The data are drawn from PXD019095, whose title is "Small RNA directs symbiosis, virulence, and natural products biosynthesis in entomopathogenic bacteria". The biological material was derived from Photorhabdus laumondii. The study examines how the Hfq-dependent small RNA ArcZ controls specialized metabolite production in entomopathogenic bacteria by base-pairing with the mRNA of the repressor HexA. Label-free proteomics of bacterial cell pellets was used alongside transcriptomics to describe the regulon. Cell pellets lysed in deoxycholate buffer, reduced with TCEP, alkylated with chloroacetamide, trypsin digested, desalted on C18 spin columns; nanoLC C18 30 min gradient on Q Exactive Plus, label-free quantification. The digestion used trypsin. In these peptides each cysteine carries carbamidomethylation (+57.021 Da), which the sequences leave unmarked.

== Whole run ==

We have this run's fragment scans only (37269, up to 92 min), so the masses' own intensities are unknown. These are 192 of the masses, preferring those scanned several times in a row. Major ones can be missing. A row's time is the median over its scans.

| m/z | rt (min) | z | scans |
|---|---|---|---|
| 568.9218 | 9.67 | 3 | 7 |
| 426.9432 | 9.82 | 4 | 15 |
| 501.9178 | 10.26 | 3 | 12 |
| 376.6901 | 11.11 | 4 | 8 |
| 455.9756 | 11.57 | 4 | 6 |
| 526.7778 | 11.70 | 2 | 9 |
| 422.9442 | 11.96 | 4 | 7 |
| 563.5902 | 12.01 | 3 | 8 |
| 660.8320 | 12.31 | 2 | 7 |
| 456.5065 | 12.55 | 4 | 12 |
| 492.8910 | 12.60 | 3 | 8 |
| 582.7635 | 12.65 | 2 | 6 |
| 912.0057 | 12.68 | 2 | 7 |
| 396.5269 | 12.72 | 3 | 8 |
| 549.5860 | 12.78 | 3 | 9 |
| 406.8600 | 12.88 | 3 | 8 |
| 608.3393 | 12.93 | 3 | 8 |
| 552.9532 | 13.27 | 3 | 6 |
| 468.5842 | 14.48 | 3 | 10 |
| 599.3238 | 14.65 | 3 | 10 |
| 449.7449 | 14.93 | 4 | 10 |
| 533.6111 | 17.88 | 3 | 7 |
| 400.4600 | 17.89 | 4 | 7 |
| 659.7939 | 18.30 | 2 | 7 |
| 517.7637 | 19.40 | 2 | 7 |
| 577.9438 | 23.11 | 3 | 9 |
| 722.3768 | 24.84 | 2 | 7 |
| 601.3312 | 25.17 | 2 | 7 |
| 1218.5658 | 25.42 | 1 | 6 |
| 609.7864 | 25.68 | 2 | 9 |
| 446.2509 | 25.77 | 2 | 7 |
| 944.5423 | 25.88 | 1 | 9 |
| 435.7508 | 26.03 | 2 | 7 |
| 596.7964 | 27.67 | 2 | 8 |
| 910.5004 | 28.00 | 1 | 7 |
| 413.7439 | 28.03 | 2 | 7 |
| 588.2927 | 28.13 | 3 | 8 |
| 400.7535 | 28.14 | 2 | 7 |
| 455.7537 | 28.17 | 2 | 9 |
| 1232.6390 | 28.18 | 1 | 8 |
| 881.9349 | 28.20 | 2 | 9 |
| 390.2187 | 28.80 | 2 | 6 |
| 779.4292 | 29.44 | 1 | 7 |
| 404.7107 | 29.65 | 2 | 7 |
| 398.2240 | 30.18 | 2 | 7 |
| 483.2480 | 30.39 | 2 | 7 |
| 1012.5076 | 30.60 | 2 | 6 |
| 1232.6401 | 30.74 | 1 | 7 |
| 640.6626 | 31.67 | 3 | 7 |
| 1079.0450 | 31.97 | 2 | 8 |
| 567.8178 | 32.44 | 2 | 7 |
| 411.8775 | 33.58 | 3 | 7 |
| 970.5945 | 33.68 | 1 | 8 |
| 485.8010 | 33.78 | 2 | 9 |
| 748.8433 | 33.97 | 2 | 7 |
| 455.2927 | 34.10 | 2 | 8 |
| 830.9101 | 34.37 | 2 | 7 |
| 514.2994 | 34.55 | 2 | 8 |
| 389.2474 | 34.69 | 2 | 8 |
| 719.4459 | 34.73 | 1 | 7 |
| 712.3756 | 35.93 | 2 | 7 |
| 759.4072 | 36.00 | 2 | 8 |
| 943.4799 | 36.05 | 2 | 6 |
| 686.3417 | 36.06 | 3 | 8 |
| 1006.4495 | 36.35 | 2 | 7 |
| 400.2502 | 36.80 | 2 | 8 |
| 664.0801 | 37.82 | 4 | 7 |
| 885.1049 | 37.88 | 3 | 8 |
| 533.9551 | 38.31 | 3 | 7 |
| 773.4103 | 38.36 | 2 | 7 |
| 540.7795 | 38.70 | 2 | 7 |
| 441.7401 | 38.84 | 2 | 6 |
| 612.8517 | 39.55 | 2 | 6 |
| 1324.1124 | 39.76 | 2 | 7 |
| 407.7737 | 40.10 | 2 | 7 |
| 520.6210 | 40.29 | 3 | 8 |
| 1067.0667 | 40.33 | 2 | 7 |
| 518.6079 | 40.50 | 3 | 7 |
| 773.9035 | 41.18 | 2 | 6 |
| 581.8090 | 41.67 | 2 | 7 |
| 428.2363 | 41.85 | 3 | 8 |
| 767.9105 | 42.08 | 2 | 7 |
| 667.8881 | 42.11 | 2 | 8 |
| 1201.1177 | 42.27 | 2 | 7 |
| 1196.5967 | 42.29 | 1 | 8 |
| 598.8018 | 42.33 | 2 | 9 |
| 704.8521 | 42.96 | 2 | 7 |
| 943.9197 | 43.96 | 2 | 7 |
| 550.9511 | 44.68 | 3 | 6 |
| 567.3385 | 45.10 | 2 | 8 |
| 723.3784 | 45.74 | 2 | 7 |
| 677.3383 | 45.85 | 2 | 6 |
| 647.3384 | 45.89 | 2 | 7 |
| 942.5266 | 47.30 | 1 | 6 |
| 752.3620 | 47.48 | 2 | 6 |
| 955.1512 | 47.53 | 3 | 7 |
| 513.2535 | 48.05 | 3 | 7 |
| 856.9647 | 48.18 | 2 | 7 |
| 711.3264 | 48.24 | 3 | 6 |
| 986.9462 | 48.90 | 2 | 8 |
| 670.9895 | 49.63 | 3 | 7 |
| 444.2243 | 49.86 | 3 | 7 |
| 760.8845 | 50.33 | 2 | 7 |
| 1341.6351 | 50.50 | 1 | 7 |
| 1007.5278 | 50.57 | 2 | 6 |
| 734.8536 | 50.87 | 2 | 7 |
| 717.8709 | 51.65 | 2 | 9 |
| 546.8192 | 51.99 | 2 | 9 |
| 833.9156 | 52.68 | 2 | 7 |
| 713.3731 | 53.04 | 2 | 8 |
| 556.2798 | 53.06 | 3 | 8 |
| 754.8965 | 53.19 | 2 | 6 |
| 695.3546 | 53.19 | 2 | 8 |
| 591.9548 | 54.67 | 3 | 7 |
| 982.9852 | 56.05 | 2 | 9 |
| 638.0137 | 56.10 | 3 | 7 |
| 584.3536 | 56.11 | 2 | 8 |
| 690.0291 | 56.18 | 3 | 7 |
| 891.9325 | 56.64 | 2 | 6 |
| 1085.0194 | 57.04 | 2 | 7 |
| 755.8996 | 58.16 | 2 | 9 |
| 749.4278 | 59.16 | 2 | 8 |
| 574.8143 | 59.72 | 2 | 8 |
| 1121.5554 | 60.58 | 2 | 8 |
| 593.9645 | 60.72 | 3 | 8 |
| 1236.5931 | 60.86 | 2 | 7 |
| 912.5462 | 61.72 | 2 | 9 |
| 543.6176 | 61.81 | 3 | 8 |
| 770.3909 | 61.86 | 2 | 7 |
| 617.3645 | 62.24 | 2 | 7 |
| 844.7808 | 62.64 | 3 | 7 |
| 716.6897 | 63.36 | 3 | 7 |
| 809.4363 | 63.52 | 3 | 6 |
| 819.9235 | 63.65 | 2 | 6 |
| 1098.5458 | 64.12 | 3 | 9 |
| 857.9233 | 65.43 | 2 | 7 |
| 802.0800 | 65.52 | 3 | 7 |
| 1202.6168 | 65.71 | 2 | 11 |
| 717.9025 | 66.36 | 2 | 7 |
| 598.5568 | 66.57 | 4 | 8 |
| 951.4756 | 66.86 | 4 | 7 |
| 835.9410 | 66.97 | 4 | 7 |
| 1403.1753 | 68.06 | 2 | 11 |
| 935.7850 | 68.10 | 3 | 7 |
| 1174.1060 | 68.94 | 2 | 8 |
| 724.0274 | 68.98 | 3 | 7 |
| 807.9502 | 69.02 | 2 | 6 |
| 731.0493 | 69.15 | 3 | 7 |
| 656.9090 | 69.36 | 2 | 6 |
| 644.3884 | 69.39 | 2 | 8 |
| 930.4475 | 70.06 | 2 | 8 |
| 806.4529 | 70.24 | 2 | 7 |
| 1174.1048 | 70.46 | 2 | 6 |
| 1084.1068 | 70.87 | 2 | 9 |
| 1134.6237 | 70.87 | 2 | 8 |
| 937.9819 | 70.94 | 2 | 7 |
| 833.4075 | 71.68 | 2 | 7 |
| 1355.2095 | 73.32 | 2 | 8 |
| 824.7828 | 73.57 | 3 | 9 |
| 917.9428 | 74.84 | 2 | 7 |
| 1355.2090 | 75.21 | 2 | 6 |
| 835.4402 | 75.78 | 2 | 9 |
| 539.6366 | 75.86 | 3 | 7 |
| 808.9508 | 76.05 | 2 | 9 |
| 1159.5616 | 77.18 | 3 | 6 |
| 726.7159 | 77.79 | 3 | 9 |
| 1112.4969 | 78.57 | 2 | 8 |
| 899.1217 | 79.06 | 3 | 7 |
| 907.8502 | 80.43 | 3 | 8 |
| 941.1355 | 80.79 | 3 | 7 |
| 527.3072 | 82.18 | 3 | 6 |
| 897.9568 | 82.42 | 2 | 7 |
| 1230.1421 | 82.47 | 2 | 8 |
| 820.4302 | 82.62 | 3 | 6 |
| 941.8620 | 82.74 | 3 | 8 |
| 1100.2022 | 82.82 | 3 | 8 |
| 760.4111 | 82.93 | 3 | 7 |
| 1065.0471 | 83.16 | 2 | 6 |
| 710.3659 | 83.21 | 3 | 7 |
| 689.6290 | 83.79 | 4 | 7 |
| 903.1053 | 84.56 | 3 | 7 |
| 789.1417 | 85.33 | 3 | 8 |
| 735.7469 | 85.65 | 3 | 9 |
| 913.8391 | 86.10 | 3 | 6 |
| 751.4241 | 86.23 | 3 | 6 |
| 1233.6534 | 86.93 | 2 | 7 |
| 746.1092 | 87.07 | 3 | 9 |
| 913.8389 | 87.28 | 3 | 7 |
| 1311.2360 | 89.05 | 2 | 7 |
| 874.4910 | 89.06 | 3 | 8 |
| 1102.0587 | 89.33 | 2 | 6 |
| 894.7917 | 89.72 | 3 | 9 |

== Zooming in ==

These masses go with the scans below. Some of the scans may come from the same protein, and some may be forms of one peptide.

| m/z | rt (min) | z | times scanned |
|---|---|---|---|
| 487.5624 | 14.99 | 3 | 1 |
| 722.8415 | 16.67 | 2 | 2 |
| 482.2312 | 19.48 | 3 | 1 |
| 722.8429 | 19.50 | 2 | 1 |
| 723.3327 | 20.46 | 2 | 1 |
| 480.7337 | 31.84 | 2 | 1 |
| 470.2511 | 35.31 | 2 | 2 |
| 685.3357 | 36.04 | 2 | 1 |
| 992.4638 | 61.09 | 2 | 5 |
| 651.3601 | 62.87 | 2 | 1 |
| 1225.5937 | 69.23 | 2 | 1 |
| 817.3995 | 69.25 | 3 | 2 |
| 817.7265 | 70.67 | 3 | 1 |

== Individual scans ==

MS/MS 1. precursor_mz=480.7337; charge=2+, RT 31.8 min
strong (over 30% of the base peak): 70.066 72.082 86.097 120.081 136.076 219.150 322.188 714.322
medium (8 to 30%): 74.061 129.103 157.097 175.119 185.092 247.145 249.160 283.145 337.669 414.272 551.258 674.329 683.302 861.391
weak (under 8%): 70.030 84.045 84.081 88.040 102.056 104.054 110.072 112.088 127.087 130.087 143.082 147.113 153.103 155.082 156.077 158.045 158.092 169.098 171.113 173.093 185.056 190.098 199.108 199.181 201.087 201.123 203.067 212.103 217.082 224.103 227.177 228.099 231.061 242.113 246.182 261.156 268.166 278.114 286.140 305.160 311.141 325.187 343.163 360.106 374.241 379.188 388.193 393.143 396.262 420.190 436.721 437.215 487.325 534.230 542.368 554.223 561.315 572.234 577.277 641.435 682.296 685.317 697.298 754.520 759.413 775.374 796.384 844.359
Candidates:
#1 VFYNDFR: very high
Protein: Outer membrane protein assembly factor BamA (bamA, Q7N8N9)
Peak assignments: imm V = 72.082, imm D = 88.040, imm R-NH3 = 112.088, imm F = 120.081, imm Y = 136.076, y1-NH3 = 158.092, y1 = 175.119, a2 = 219.150, b2 = 247.145, internal-YN = 278.114, internal-FY-CO = 283.145, y2-NH3 = 305.160, internal-FY = 311.141, y2 = 322.188, internal-YND = 393.143, y3-NH3 = 420.190, y3 = 437.215, y4-NH3 = 534.230, y4 = 551.258, y5-NH3 = 697.298, y5 = 714.322, y6-NH3 = 844.359, y6 = 861.391

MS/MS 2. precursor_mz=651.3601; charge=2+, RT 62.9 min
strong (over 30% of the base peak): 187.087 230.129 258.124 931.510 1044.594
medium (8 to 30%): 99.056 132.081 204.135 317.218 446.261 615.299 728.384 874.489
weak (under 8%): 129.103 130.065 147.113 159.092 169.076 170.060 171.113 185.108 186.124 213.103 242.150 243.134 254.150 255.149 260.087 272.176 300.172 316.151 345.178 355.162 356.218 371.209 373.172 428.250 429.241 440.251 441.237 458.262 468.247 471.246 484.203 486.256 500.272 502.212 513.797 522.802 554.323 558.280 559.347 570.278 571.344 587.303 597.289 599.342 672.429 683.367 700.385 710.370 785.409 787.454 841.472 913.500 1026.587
Candidates:
#1 AWLGSDLIELGK: very high
Protein: Outer membrane protein assembly factor BamA (bamA, Q7N8N9)
Peak assignments: y1-H2O = 129.103, y1 = 147.113, imm W = 159.092, internal-LG = 171.113, y2-H2O = 186.124, y2 = 204.135, a2 = 230.129, internal-IE = 243.134, b2 = 258.124, internal-GSD = 260.087, internal-WL-CO = 272.176, internal-WL = 300.172, internal-SDL = 316.151, y3 = 317.218, internal-LIE = 356.218, b3 = 371.209, internal-LGSD = 373.172, y4-H2O = 428.250, internal-SDLI = 429.241, y4 = 446.261, internal-DLIE = 471.246, y10-H2O^2 = 513.797, y10^2 = 522.802, y5 = 559.347, y6 = 672.429, y7 = 787.454, y8 = 874.489, y9-H2O = 913.500, y9 = 931.510, y10-H2O = 1026.587, y10 = 1044.594

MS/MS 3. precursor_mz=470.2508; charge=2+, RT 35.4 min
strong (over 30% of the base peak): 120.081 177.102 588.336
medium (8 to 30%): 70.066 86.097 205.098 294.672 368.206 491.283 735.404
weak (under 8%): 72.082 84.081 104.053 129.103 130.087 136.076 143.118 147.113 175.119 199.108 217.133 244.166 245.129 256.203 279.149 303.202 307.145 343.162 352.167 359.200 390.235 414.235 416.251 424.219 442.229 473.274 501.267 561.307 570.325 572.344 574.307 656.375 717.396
Candidates:
#1 GFFPTSGVK: very high
Protein: Outer membrane protein assembly factor BamA (bamA, Q7N8N9)
Peak assignments: imm P = 70.066, imm V = 72.082, imm K-NH3 = 84.081, imm F = 120.081, y1-H2O = 129.103, y1-NH3 = 130.087, y1 = 147.113, a2 = 177.102, internal-PT = 199.108, b2 = 205.098, internal-FP-CO = 217.133, internal-FP = 245.129, y6^2 = 294.672, y3 = 303.202, internal-PTSG = 343.162, b3 = 352.167, y7-H2O^2 = 359.200, y7^2 = 368.206, y4 = 390.235, internal-PTSGV = 442.229, y5-H2O = 473.274, y5 = 491.283, y6-H2O = 570.325, y6 = 588.336, y7-H2O = 717.396, y7 = 735.404

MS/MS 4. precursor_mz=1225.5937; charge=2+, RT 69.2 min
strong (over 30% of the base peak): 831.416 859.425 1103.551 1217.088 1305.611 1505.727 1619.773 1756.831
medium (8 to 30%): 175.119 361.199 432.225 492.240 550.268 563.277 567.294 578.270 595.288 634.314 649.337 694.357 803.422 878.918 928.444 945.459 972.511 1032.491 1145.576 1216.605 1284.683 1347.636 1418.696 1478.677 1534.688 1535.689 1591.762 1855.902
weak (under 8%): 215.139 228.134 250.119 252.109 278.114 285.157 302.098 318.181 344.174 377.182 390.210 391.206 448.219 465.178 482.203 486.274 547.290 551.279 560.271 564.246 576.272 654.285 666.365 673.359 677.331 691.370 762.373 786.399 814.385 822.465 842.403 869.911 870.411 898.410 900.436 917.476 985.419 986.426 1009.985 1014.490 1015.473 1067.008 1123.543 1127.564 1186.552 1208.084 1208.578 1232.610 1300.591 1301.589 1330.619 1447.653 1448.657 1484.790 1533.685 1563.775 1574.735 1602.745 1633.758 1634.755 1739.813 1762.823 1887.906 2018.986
Candidates:
#1 FGLNYVHNSLSDMLPQAAMWR: very high
Protein: Outer membrane protein assembly factor BamA (bamA, Q7N8N9)
Peak assignments: y1 = 175.119, internal-LN = 228.134, internal-NY-CO = 250.119, internal-HN = 252.109, internal-NY = 278.114, internal-GLN = 285.157, b3 = 318.181, y2-NH3 = 344.174, y2 = 361.199, internal-NYV = 377.182, b4 = 432.225, internal-GLNY = 448.219, y3 = 492.240, y4 = 563.277, a5 = 567.294, b5 = 595.288, y5 = 634.314, a6 = 666.365, b6-NH3 = 677.331, b6 = 694.357, y6 = 762.373, a7 = 803.422, b7-NH3 = 814.385, b7 = 831.416, y7-NH3 = 842.403, y7 = 859.425, y15-H2O^2 = 869.911, y15-NH3^2 = 870.411, y15^2 = 878.918, a8 = 917.476, y16^2 = 928.444, b8 = 945.459, y8 = 972.511, y17^2 = 1009.985, b9-H2O = 1014.490, b9-NH3 = 1015.473, b9 = 1032.491, y18^2 = 1067.008, y9 = 1103.551, y19^2 = 1123.543, b10-H2O = 1127.564, b10 = 1145.576, parent-NH3^2 = 1217.088, b11 = 1232.610, y11 = 1305.611, b12-NH3 = 1330.619, b12 = 1347.636, y12 = 1418.696, b13 = 1478.677, y13 = 1505.727, a14 = 1563.775, b14-NH3 = 1574.735, b14 = 1591.762, y14-NH3 = 1602.745, y14 = 1619.773, y15-NH3 = 1739.813, y15 = 1756.831, y16 = 1855.902, b17 = 1887.906

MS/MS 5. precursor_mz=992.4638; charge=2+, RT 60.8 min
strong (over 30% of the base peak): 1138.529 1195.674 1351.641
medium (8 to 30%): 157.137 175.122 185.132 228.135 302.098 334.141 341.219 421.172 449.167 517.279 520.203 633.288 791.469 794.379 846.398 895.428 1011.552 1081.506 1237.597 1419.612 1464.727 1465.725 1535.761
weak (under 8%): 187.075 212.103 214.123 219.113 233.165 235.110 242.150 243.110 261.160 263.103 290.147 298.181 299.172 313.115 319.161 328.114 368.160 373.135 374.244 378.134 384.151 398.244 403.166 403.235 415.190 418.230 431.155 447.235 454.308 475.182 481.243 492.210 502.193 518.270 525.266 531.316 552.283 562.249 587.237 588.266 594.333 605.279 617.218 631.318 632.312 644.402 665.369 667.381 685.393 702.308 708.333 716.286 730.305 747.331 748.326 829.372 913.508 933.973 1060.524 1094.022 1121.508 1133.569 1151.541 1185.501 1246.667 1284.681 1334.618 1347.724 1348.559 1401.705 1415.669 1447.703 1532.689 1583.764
Candidates:
#1 ADDFALNVGWTYNNLDR: very high
Protein: Outer membrane protein assembly factor BamA (bamA, Q7N8N9)
Peak assignments: internal-AL-CO = 157.137, internal-AL = 185.132, internal-NV = 214.123, internal-FA = 219.113, internal-LN = 228.135, internal-DF-CO = 235.110, internal-DF = 263.103, y2 = 290.147, internal-ALN = 299.172, b3 = 302.098, internal-DFA = 334.141, internal-DDF = 378.134, internal-ALNV = 398.244, a4 = 421.172, b4-H2O = 431.155, b4 = 449.167, a5 = 492.210, b5-H2O = 502.193, b5 = 520.203, y5 = 631.318, y5 isotope = 632.312, b6 = 633.288, b7-NH3 = 730.305, b7 = 747.331, b7 isotope = 748.326, y6 = 794.379, b8-NH3 = 829.372, b8 = 846.398, y7 = 895.428, y8 = 1081.506, y9-NH3 = 1121.508, y9 = 1138.529, y10 = 1237.597, y11-NH3 = 1334.618, y11 = 1351.641, y12-NH3 = 1447.703, y12 = 1464.727, y12 isotope = 1465.725, y13 = 1535.761

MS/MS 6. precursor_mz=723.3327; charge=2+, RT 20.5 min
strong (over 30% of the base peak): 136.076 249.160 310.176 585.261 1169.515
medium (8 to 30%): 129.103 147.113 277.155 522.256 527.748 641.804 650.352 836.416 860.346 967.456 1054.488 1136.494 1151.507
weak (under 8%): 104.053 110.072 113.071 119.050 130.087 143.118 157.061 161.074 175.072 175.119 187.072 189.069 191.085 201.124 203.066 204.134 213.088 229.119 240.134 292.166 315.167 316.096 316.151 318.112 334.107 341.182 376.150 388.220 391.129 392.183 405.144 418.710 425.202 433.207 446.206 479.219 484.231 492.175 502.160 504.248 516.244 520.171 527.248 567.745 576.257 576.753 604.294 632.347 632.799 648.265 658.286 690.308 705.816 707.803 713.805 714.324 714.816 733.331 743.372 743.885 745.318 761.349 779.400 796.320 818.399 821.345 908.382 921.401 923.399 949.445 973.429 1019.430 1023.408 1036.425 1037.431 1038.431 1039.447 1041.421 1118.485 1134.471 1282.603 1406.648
Candidates:
#1 YLN[Deamidated]SMGEKPDYK: very high
Protein: Outer membrane protein assembly factor BamA (bamA, Q7N8N9)
Peak assignments: imm M = 104.053, y1-H2O = 129.103, y1-NH3 = 130.087, imm Y = 136.076, y1 = 147.113, internal-MG-CO = 161.074, internal-N[Deamidated]S-CO = 175.072, internal-GE = 187.072, internal-MG = 189.069, internal-LN[Deamidated]-CO = 201.124, internal-N[Deamidated]S = 203.066, internal-PD = 213.088, internal-LN[Deamidated] = 229.119, a2 = 249.160, b2 = 277.155, y2-H2O = 292.166, y2 = 310.176, internal-GEK = 315.167, internal-N[Deamidated]SM-H2O = 316.096, internal-LN[Deamidated]S = 316.151, internal-MGE = 318.112, internal-N[Deamidated]SM = 334.107, internal-KPD = 341.182, internal-PDY = 376.150, internal-N[Deamidated]SMG = 391.129, b3 = 392.183, internal-SMGE = 405.144, y7^2 = 418.710, y3 = 425.202, internal-MGEK = 446.206, b4 = 479.219, y8^2 = 484.231, y4-H2O = 504.248, y4 = 522.256, y9^2 = 527.748, y10-H2O^2 = 576.257, y10-NH3^2 = 576.753, y10^2 = 585.261, y5-H2O = 632.347, y11-H2O^2 = 632.799, y11^2 = 641.804, y5 = 650.352, parent-H2O^2 = 714.324, parent-NH3^2 = 714.816, y6 = 779.400, b7 = 796.320, y7-H2O = 818.399, y7 = 836.416, y8-H2O = 949.445, y8 = 967.456, y9 = 1054.488, b10-H2O = 1118.485, b10 = 1136.494, y10-H2O = 1151.507, y10 = 1169.515, y11 = 1282.603

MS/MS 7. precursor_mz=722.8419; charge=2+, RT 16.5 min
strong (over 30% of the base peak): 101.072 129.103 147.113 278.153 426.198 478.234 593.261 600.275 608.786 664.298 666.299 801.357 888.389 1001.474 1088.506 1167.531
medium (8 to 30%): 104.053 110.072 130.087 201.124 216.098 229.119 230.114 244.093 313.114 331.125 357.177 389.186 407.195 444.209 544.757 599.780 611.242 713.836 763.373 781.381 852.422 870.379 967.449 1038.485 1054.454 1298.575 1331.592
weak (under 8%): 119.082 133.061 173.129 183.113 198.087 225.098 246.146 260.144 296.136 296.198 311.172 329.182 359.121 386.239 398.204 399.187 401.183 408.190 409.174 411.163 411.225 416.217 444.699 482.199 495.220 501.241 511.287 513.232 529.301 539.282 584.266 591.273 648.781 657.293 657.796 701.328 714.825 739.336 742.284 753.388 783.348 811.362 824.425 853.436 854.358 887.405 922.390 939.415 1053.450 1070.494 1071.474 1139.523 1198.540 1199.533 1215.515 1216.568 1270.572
Against scan 6, the neutral mass is about 0.98 Da lighter. The peaks in common include scan 6's y1 and y8. Shifted by that mass: that scan's b4 to 478.234.
Candidates:
#1 YLNSMGEKPDYK: low
#2 IIEMTENGGTHDK: very low
Another sequence also explains some of the peaks.
Protein: Outer membrane protein assembly factor BamA (bamA, Q7N8N9), if the peptide is right
Peak assignments, assuming the first: imm M = 104.053, y1-H2O = 129.103, y1-NH3 = 130.087, y1 = 147.113, y3-H2O = 407.195, y3-NH3 = 408.190, b4 = 478.234, b5-H2O = 591.273, b6 = 666.299, parent-H2O^2 = 713.836, y8 = 967.449, y9 = 1054.454, a11 = 1270.572, b11 = 1298.575
Probable co-eluting peptide: IDQSISHANAEMK/2 at m/z 722.35, with b2 = 229.119, y2 = 278.153, b3 = 357.177, b4 = 444.209, b7 = 781.381, b8 = 852.422, y8 = 887.405

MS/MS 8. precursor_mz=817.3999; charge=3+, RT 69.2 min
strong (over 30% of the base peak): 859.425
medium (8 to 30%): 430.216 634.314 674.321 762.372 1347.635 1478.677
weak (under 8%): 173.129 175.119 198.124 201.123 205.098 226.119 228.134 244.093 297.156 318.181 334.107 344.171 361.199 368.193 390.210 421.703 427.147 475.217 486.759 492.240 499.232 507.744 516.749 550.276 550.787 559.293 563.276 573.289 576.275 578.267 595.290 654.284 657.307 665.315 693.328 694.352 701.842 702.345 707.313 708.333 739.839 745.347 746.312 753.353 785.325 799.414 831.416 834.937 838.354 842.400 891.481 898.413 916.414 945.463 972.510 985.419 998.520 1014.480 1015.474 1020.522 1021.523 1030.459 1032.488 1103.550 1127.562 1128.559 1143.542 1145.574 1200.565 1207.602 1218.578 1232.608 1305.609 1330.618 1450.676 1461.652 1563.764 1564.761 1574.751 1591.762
The same neutral mass as scan 4, at another charge and at about the same time. Recurring here: that scan's y3, y4, y5, y6, y7, y8, y9 and y11.
Candidates:
#1 FGLNYVHNSLSDMLPQAAMWR: very high
Protein: Outer membrane protein assembly factor BamA (bamA, Q7N8N9)
Peak assignments: internal-SL-CO = 173.129, y1 = 175.119, internal-PQ-CO = 198.124, internal-SL = 201.123, b2 = 205.098, internal-PQ = 226.119, internal-LN = 228.134, internal-PQA = 297.156, b3 = 318.181, internal-SDM = 334.107, y2-NH3 = 344.171, y2 = 361.199, internal-PQAA = 368.193, y7-NH3^2 = 421.703, y7^2 = 430.216, y3-NH3 = 475.217, y8^2 = 486.759, y3 = 492.240, internal-PQAAM = 499.232, b9-H2O^2 = 507.744, b9^2 = 516.749, y4 = 563.276, b10^2 = 573.289, b5-NH3 = 578.267, b5 = 595.290, y5 = 634.314, b12-H2O^2 = 665.315, b12^2 = 674.321, b6 = 694.352, b13^2 = 739.839, y6-NH3 = 745.347, y6 = 762.372, b7 = 831.416, y7-NH3 = 842.400, y7 = 859.425, b8 = 945.463, y8 = 972.510, b9-H2O = 1014.480, b9-NH3 = 1015.474, b9 = 1032.488, y9 = 1103.550, b10-H2O = 1127.562, b10-NH3 = 1128.559, y20-NH3^2 = 1143.542, b10 = 1145.574, y10-H2O = 1200.565, y10 = 1218.578, b11 = 1232.608, y11 = 1305.609, b12-NH3 = 1330.618, b12 = 1347.635, a13 = 1450.676, b13-NH3 = 1461.652, b13 = 1478.677, a14 = 1563.764, a14 isotope = 1564.761, b14 = 1591.762

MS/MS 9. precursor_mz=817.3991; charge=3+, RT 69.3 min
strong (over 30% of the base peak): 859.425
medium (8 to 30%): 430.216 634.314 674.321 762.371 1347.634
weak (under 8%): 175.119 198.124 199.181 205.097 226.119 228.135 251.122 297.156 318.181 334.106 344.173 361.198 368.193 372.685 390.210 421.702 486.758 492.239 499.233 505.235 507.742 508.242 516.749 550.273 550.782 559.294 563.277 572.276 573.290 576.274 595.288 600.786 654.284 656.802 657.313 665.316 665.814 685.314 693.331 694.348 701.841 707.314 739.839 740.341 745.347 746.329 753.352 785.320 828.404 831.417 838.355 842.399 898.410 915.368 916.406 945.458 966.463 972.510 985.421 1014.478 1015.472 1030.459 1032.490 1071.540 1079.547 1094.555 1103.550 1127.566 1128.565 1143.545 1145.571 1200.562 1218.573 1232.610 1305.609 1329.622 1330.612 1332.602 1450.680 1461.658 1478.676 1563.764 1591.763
Same precursor as scan 8 and at about the same time. Shared peaks include scan 8's y6, y7, y7^2, y8, y8^2, y9, y10 and y11.
Candidates:
#1 FGLNYVHNSLSDMLPQAAMWR: very high
Protein: Outer membrane protein assembly factor BamA (bamA, Q7N8N9)
Peak assignments: y1 = 175.119, internal-PQ-CO = 198.124, b2 = 205.097, internal-PQ = 226.119, internal-LN = 228.135, internal-PQA = 297.156, b3 = 318.181, internal-SDM = 334.106, y2-NH3 = 344.173, y2 = 361.198, internal-PQAA = 368.193, y7-NH3^2 = 421.702, y7^2 = 430.216, y8^2 = 486.758, y3 = 492.239, internal-PQAAM = 499.233, b9-H2O^2 = 507.742, b9-H2O^2 isotope = 508.242, b9^2 = 516.749, y4 = 563.277, b10^2 = 573.290, b5 = 595.288, y10-H2O^2 = 600.786, y5 = 634.314, b12-H2O^2 = 665.316, b12-H2O^2 isotope = 665.814, b12^2 = 674.321, internal-PQAAMW = 685.314, b13^2 = 739.839, b13^2 isotope = 740.341, y6-NH3 = 745.347, y6 = 762.371, b7 = 831.417, y7-NH3 = 842.399, y7 = 859.425, b8 = 945.458, y8 = 972.510, b9-H2O = 1014.478, b9-NH3 = 1015.472, b9 = 1032.490, y9 = 1103.550, b10-H2O = 1127.566, b10-H2O isotope = 1128.565, y20-NH3^2 = 1143.545, b10 = 1145.571, y10-H2O = 1200.562, y10 = 1218.573, b11 = 1232.610, y11 = 1305.609, b12-H2O = 1329.622, b12-NH3 = 1330.612, b12 = 1347.634, a13 = 1450.680, b13-NH3 = 1461.658, b13 = 1478.676, a14 = 1563.764, b14 = 1591.763

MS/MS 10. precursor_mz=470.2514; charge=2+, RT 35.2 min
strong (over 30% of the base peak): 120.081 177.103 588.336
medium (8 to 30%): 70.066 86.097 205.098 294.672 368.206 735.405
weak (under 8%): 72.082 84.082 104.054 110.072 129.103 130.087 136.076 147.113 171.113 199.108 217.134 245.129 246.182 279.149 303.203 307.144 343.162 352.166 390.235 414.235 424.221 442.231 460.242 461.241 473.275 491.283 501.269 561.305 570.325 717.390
The same precursor as scan 3 and at about the same time. The peaks in common include that scan's y1, y3, y4, y5, y6, y6^2, y7 and y7^2.
Candidates:
#1 GFFPTSGVK: very high
Protein: Outer membrane protein assembly factor BamA (bamA, Q7N8N9)
Peak assignments: imm P = 70.066, imm V = 72.082, imm K-NH3 = 84.082, imm F = 120.081, y1-H2O = 129.103, y1-NH3 = 130.087, y1 = 147.113, internal-PT-CO = 171.113, a2 = 177.103, internal-PT = 199.108, b2 = 205.098, internal-FP-CO = 217.134, internal-FP = 245.129, y2 = 246.182, y6^2 = 294.672, y3 = 303.203, internal-PTSG = 343.162, b3 = 352.166, y7^2 = 368.206, y4 = 390.235, internal-PTSGV = 442.231, parent-H2O^2 = 461.241, y5-H2O = 473.275, y5 = 491.283, y6-H2O = 570.325, y6 = 588.336, y7-H2O = 717.390, y7 = 735.405

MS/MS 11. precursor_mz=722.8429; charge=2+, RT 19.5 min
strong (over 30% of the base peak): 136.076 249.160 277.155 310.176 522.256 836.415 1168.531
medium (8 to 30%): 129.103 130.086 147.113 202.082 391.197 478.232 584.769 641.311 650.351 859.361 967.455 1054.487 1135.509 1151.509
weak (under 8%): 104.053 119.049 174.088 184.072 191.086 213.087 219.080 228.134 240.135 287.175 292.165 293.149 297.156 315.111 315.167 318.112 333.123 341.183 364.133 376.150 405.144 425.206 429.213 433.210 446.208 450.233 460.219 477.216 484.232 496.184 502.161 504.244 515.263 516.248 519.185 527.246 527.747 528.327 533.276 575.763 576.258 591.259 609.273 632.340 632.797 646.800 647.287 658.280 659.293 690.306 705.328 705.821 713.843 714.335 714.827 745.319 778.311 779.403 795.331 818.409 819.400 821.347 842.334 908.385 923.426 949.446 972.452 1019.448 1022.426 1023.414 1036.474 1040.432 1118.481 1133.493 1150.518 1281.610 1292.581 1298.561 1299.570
Compared with scan 6, this peptide measures about 0.98 Da lighter. The peaks in common include that scan's y3, y4, y5, y7, y8, y8^2, y9 and y9^2. Shifted by that mass: that scan's b3 to 391.197, b4 to 478.232, b7 to 795.331, b10 to 1135.509, y10 to 1168.531.
Candidates:
#1 YLNSMGEKPDYK: very high
Protein: Outer membrane protein assembly factor BamA (bamA, Q7N8N9)
Peak assignments: imm M = 104.053, y1-H2O = 129.103, y1-NH3 = 130.086, imm Y = 136.076, y1 = 147.113, internal-NS-CO = 174.088, internal-NS-H2O = 184.072, internal-SM-CO = 191.086, internal-NS = 202.082, internal-PD = 213.087, internal-SM = 219.080, internal-LN = 228.134, a2 = 249.160, b2 = 277.155, y2-H2O = 292.165, y2-NH3 = 293.149, internal-LNS-H2O = 297.156, y2 = 310.176, internal-NSM-H2O = 315.111, internal-LNS = 315.167, internal-MGE = 318.112, internal-NSM = 333.123, internal-KPD = 341.183, internal-PDY = 376.150, b3 = 391.197, internal-SMGE = 405.144, y3 = 425.206, internal-LNSM = 446.208, a4 = 450.233, b4-H2O = 460.219, b4 = 478.232, y8^2 = 484.232, y4-H2O = 504.244, y4 = 522.256, y9^2 = 527.747, y10-H2O^2 = 575.763, y10-NH3^2 = 576.258, y10^2 = 584.769, b5-H2O = 591.259, b5 = 609.273, y5-H2O = 632.340, y11-NH3^2 = 632.797, y11^2 = 641.311, y5 = 650.351, parent-H2O^2 = 713.843, parent-NH3^2 = 714.335, parent-NH3^2 isotope = 714.827, b7-NH3 = 778.311, b7 = 795.331, y7-H2O = 818.409, y7-H2O isotope = 819.400, y7 = 836.415, b8 = 923.426, y8-H2O = 949.446, y8 = 967.455, y9-H2O = 1036.474, y9 = 1054.487, b10-NH3 = 1118.481, b10 = 1135.509, y10-H2O = 1150.518, y10-NH3 = 1151.509, y10 = 1168.531, y11 = 1281.610

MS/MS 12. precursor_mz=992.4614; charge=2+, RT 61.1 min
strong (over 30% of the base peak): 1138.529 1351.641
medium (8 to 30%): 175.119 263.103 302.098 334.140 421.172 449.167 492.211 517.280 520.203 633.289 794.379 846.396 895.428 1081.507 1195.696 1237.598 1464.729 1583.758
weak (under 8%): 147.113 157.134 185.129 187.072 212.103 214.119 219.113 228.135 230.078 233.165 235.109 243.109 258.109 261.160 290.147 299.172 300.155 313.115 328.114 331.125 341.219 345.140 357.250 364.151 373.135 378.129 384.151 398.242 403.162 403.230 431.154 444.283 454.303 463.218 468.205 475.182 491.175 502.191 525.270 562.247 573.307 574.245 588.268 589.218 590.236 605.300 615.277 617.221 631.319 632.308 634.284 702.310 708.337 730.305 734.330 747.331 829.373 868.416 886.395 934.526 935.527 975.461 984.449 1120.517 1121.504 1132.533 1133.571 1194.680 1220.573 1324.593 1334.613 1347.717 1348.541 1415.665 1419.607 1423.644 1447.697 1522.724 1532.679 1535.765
The same precursor as scan 5 and at about the same time. Shared peaks include scan 5's y6, y7, y8, y9, y10, y11, y12 and y13.
Candidates:
#1 ADDFALNVGWTYNNLDR: very high
Protein: Outer membrane protein assembly factor BamA (bamA, Q7N8N9)
Peak assignments: internal-AL-CO = 157.134, y1 = 175.119, internal-AL = 185.129, b2 = 187.072, internal-NV = 214.119, internal-FA = 219.113, internal-LN = 228.135, internal-DF-CO = 235.109, internal-DF = 263.103, y2 = 290.147, internal-ALN = 299.172, b3 = 302.098, internal-DFA = 334.140, internal-DDF = 378.129, internal-ALNV = 398.242, y3 = 403.230, a4 = 421.172, b4-H2O = 431.154, b4 = 449.167, a5 = 492.211, b5-H2O = 502.191, b5 = 520.203, a6 = 605.300, b6-H2O = 615.277, y5 = 631.319, b6 = 633.289, b6 isotope = 634.284, b7-NH3 = 730.305, b7 = 747.331, y6 = 794.379, b8-NH3 = 829.373, b8 = 846.396, b9-NH3 = 886.395, y7 = 895.428, y8 = 1081.507, y9-H2O = 1120.517, y9-NH3 = 1121.504, y9 = 1138.529, y10-NH3 = 1220.573, y10 = 1237.598, y11-NH3 = 1334.613, y11 = 1351.641, y12-NH3 = 1447.697, y12 = 1464.729, y13 = 1535.765

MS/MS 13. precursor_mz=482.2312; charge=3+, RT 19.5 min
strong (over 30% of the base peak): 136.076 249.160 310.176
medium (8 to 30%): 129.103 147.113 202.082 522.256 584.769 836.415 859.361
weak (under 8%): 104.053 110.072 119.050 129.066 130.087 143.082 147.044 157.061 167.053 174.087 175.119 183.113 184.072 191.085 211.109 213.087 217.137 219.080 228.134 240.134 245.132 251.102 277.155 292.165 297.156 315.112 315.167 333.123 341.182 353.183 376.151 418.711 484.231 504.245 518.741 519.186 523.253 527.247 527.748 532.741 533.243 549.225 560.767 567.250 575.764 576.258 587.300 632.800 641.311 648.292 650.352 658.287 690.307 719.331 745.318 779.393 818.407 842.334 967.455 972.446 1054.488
The same neutral mass as scan 11, in a different charge state and at about the same time. Shared peaks include scan 11's y5, y7, y8, y8^2, y9, y9^2, y10^2 and y11^2.
Candidates:
#1 YLNSMGEKPDYK: very high
Protein: Outer membrane protein assembly factor BamA (bamA, Q7N8N9)
Peak assignments: imm M = 104.053, y1-H2O = 129.103, y1-NH3 = 130.087, imm Y = 136.076, y1 = 147.113, internal-NS-CO = 174.087, internal-NS-H2O = 184.072, internal-SM-CO = 191.085, internal-NS = 202.082, internal-PD = 213.087, internal-SM = 219.080, internal-LN = 228.134, a2 = 249.160, b2 = 277.155, y2-H2O = 292.165, internal-LNS-H2O = 297.156, y2 = 310.176, internal-NSM-H2O = 315.112, internal-LNS = 315.167, internal-NSM = 333.123, internal-KPD = 341.182, internal-PDY = 376.151, y7^2 = 418.711, y8^2 = 484.231, y4-H2O = 504.245, y9-H2O^2 = 518.741, y4 = 522.256, y4 isotope = 523.253, y9^2 = 527.748, y10-H2O^2 = 575.764, y10-NH3^2 = 576.258, y10^2 = 584.769, y11-NH3^2 = 632.800, y11^2 = 641.311, y5 = 650.352, y6 = 779.393, y7-H2O = 818.407, y7 = 836.415, y8 = 967.455, y9 = 1054.488

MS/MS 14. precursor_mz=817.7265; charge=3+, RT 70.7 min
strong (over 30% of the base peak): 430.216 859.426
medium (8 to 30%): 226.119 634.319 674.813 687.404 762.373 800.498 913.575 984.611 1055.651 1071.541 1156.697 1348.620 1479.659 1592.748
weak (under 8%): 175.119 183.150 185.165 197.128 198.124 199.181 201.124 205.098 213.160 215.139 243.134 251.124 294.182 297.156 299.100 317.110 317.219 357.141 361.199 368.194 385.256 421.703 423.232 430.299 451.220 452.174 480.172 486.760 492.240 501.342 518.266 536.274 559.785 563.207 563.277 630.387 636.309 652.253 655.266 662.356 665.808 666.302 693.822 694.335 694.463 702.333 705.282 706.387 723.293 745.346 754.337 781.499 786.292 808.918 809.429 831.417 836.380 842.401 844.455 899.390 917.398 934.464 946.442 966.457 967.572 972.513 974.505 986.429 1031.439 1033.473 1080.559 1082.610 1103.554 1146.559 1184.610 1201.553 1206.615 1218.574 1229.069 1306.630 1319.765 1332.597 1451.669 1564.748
Compared with scan 8, this peptide measures about 0.98 Da heavier. Shared peaks include that scan's y5, y6, y7, y7^2, y8, y8^2, y9 and y10. Moved by the same mass, divided by the ion's charge: scan 8's b8 to 946.442, b9 to 1033.473, b10 to 1146.559, b12 to 1348.620, b12^2 to 674.813.
Candidates:
#1 FGLNYVHN[Deamidated]SLSDMLPQAAMWR: high
#2 FGLN[Deamidated]YVHNSLSDMLPQAAMWR: very low
The peaks do not settle the modification site.
Protein: Outer membrane protein assembly factor BamA (bamA, Q7N8N9)
Peak assignments, assuming the first: y1 = 175.119, internal-PQ-CO = 198.124, internal-SL = 201.124, b2 = 205.098, internal-PQ = 226.119, internal-PQA = 297.156, y2 = 361.199, internal-PQAA = 368.194, y7-NH3^2 = 421.703, y7^2 = 430.216, y8^2 = 486.760, y3 = 492.240, y4 = 563.277, y5 = 634.319, b12-H2O^2 = 665.808, b12-NH3^2 = 666.302, b12^2 = 674.813, y6-NH3 = 745.346, y6 = 762.373, b7 = 831.417, y7-NH3 = 842.401, y7 = 859.426, b8 = 946.442, y8 = 972.513, b9 = 1033.473, y9 = 1103.554, b10 = 1146.559, y10-NH3 = 1201.553, y10 = 1218.574, b12 = 1348.620, a13 = 1451.669, b13 = 1479.659, a14 = 1564.748, b14 = 1592.748

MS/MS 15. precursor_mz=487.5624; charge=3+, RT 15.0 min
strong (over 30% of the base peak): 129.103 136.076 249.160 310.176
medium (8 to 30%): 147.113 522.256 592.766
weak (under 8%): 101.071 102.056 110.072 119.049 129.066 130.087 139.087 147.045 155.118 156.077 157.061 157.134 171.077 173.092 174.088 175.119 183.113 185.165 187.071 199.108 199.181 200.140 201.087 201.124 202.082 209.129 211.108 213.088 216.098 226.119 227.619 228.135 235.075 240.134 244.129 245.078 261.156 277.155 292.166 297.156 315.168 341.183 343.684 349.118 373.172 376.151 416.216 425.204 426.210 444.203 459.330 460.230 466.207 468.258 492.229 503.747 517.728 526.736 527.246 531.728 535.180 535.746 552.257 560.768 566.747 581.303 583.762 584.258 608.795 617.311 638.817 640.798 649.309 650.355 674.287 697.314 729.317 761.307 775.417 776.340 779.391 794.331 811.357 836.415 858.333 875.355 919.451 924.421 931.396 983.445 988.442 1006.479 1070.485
Against scan 13, this peptide measures about 15.99 Da heavier. The peaks in common include scan 13's b2, y1, y2, y4, y5, y6 and y7. Moved by the same mass, divided by the ion's charge: scan 13's y8 to 983.445, y8^2 to 492.229, y9 to 1070.485, y9^2 to 535.746, y10^2 to 592.766.
Candidates:
#1 YLNSM[Oxidation]GEKPDYK: very high
Protein: Outer membrane protein assembly factor BamA (bamA, Q7N8N9)
Peak assignments: imm E = 102.056, y1-H2O = 129.103, y1-NH3 = 130.087, imm Y = 136.076, y1 = 147.113, internal-NS-CO = 174.088, internal-GE = 187.071, internal-LN-CO = 200.140, internal-NS = 202.082, internal-PD = 213.088, internal-LN = 228.135, internal-SM[Oxidation] = 235.075, a2 = 249.160, b2 = 277.155, y2-H2O = 292.166, internal-LNS-H2O = 297.156, y2 = 310.176, internal-LNS = 315.168, internal-KPD = 341.183, internal-NSM[Oxidation] = 349.118, internal-PDY = 376.151, y3 = 425.204, y8-CH4SO^2 = 460.230, y8^2 = 492.229, y9-CH4SO^2 = 503.747, y4 = 522.256, y9-H2O^2 = 526.736, y9^2 = 535.746, y10-CH4SO^2 = 560.768, y10-H2O^2 = 583.762, y10-NH3^2 = 584.258, y10^2 = 592.766, y11-CH4SO^2 = 617.311, y11-NH3^2 = 640.798, y11^2 = 649.309, y5 = 650.355, y6 = 779.391, y7 = 836.415, y8-CH4SO = 919.451, y8 = 983.445, y9-CH4SO = 1006.479, y9 = 1070.485

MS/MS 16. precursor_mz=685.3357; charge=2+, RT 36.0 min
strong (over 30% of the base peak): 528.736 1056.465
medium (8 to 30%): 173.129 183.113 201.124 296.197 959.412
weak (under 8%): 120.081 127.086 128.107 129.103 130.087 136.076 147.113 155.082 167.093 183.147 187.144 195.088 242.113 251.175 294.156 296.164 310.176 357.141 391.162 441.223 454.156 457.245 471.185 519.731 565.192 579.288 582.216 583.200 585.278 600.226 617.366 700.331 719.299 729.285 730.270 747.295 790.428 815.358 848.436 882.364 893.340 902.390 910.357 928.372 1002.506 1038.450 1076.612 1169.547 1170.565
Candidates:
#1 VTIPGSDNEFYK: very high
Protein: Outer membrane protein assembly factor BamA (bamA, Q7N8N9)
Peak assignments: imm F = 120.081, internal-PG-CO = 127.086, y1-H2O = 129.103, y1-NH3 = 130.087, imm Y = 136.076, y1 = 147.113, internal-PG = 155.082, a2 = 173.129, b2-H2O = 183.113, b2 = 201.124, internal-PGS = 242.113, b3-H2O = 296.197, y2 = 310.176, internal-PGSD = 357.141, internal-NEF = 391.162, y3 = 457.245, internal-PGSDN = 471.185, y9-H2O^2 = 519.731, y9^2 = 528.736, y10^2 = 585.278, internal-PGSDNE = 600.226, y5 = 700.331, y6 = 815.358, y7 = 902.390, y8 = 959.412, y9-H2O = 1038.450, y9 = 1056.465, y10 = 1169.547, y10 isotope = 1170.565

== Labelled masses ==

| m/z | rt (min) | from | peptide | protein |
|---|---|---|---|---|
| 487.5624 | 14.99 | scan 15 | YLNSM[Oxidation]GEKPDYK | bamA |
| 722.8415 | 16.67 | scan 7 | YLNSMGEKPDYK (uncertain) | bamA, if the peptide is right |
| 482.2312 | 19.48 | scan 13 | YLNSMGEKPDYK | bamA |
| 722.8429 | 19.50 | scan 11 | YLNSMGEKPDYK | bamA |
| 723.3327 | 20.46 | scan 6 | YLN[Deamidated]SMGEKPDYK | bamA |
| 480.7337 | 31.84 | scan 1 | VFYNDFR | bamA |
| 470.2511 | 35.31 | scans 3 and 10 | GFFPTSGVK | bamA |
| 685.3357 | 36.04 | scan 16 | VTIPGSDNEFYK | bamA |
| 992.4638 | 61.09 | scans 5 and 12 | ADDFALNVGWTYNNLDR | bamA |
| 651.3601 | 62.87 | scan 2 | AWLGSDLIELGK | bamA |
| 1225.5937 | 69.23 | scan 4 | FGLNYVHNSLSDMLPQAAMWR | bamA |
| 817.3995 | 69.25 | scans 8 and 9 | FGLNYVHNSLSDMLPQAAMWR | bamA |
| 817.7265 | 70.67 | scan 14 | FGLNYVHN[Deamidated]SLSDMLPQAAMWR (site uncertain) | bamA |

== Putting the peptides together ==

- Scans 1, 2, 3, 4, 5, 6, 8, 9, 10, 11, 12, 13, 14, 15 and 16: 7 peptides of Outer membrane protein assembly factor BamA (bamA, Q7N8N9). These scans cover residues 375-386, 489-495, 527-559, 566-591 and 598-609 of its 797 residues. Scan 7 may belong here too.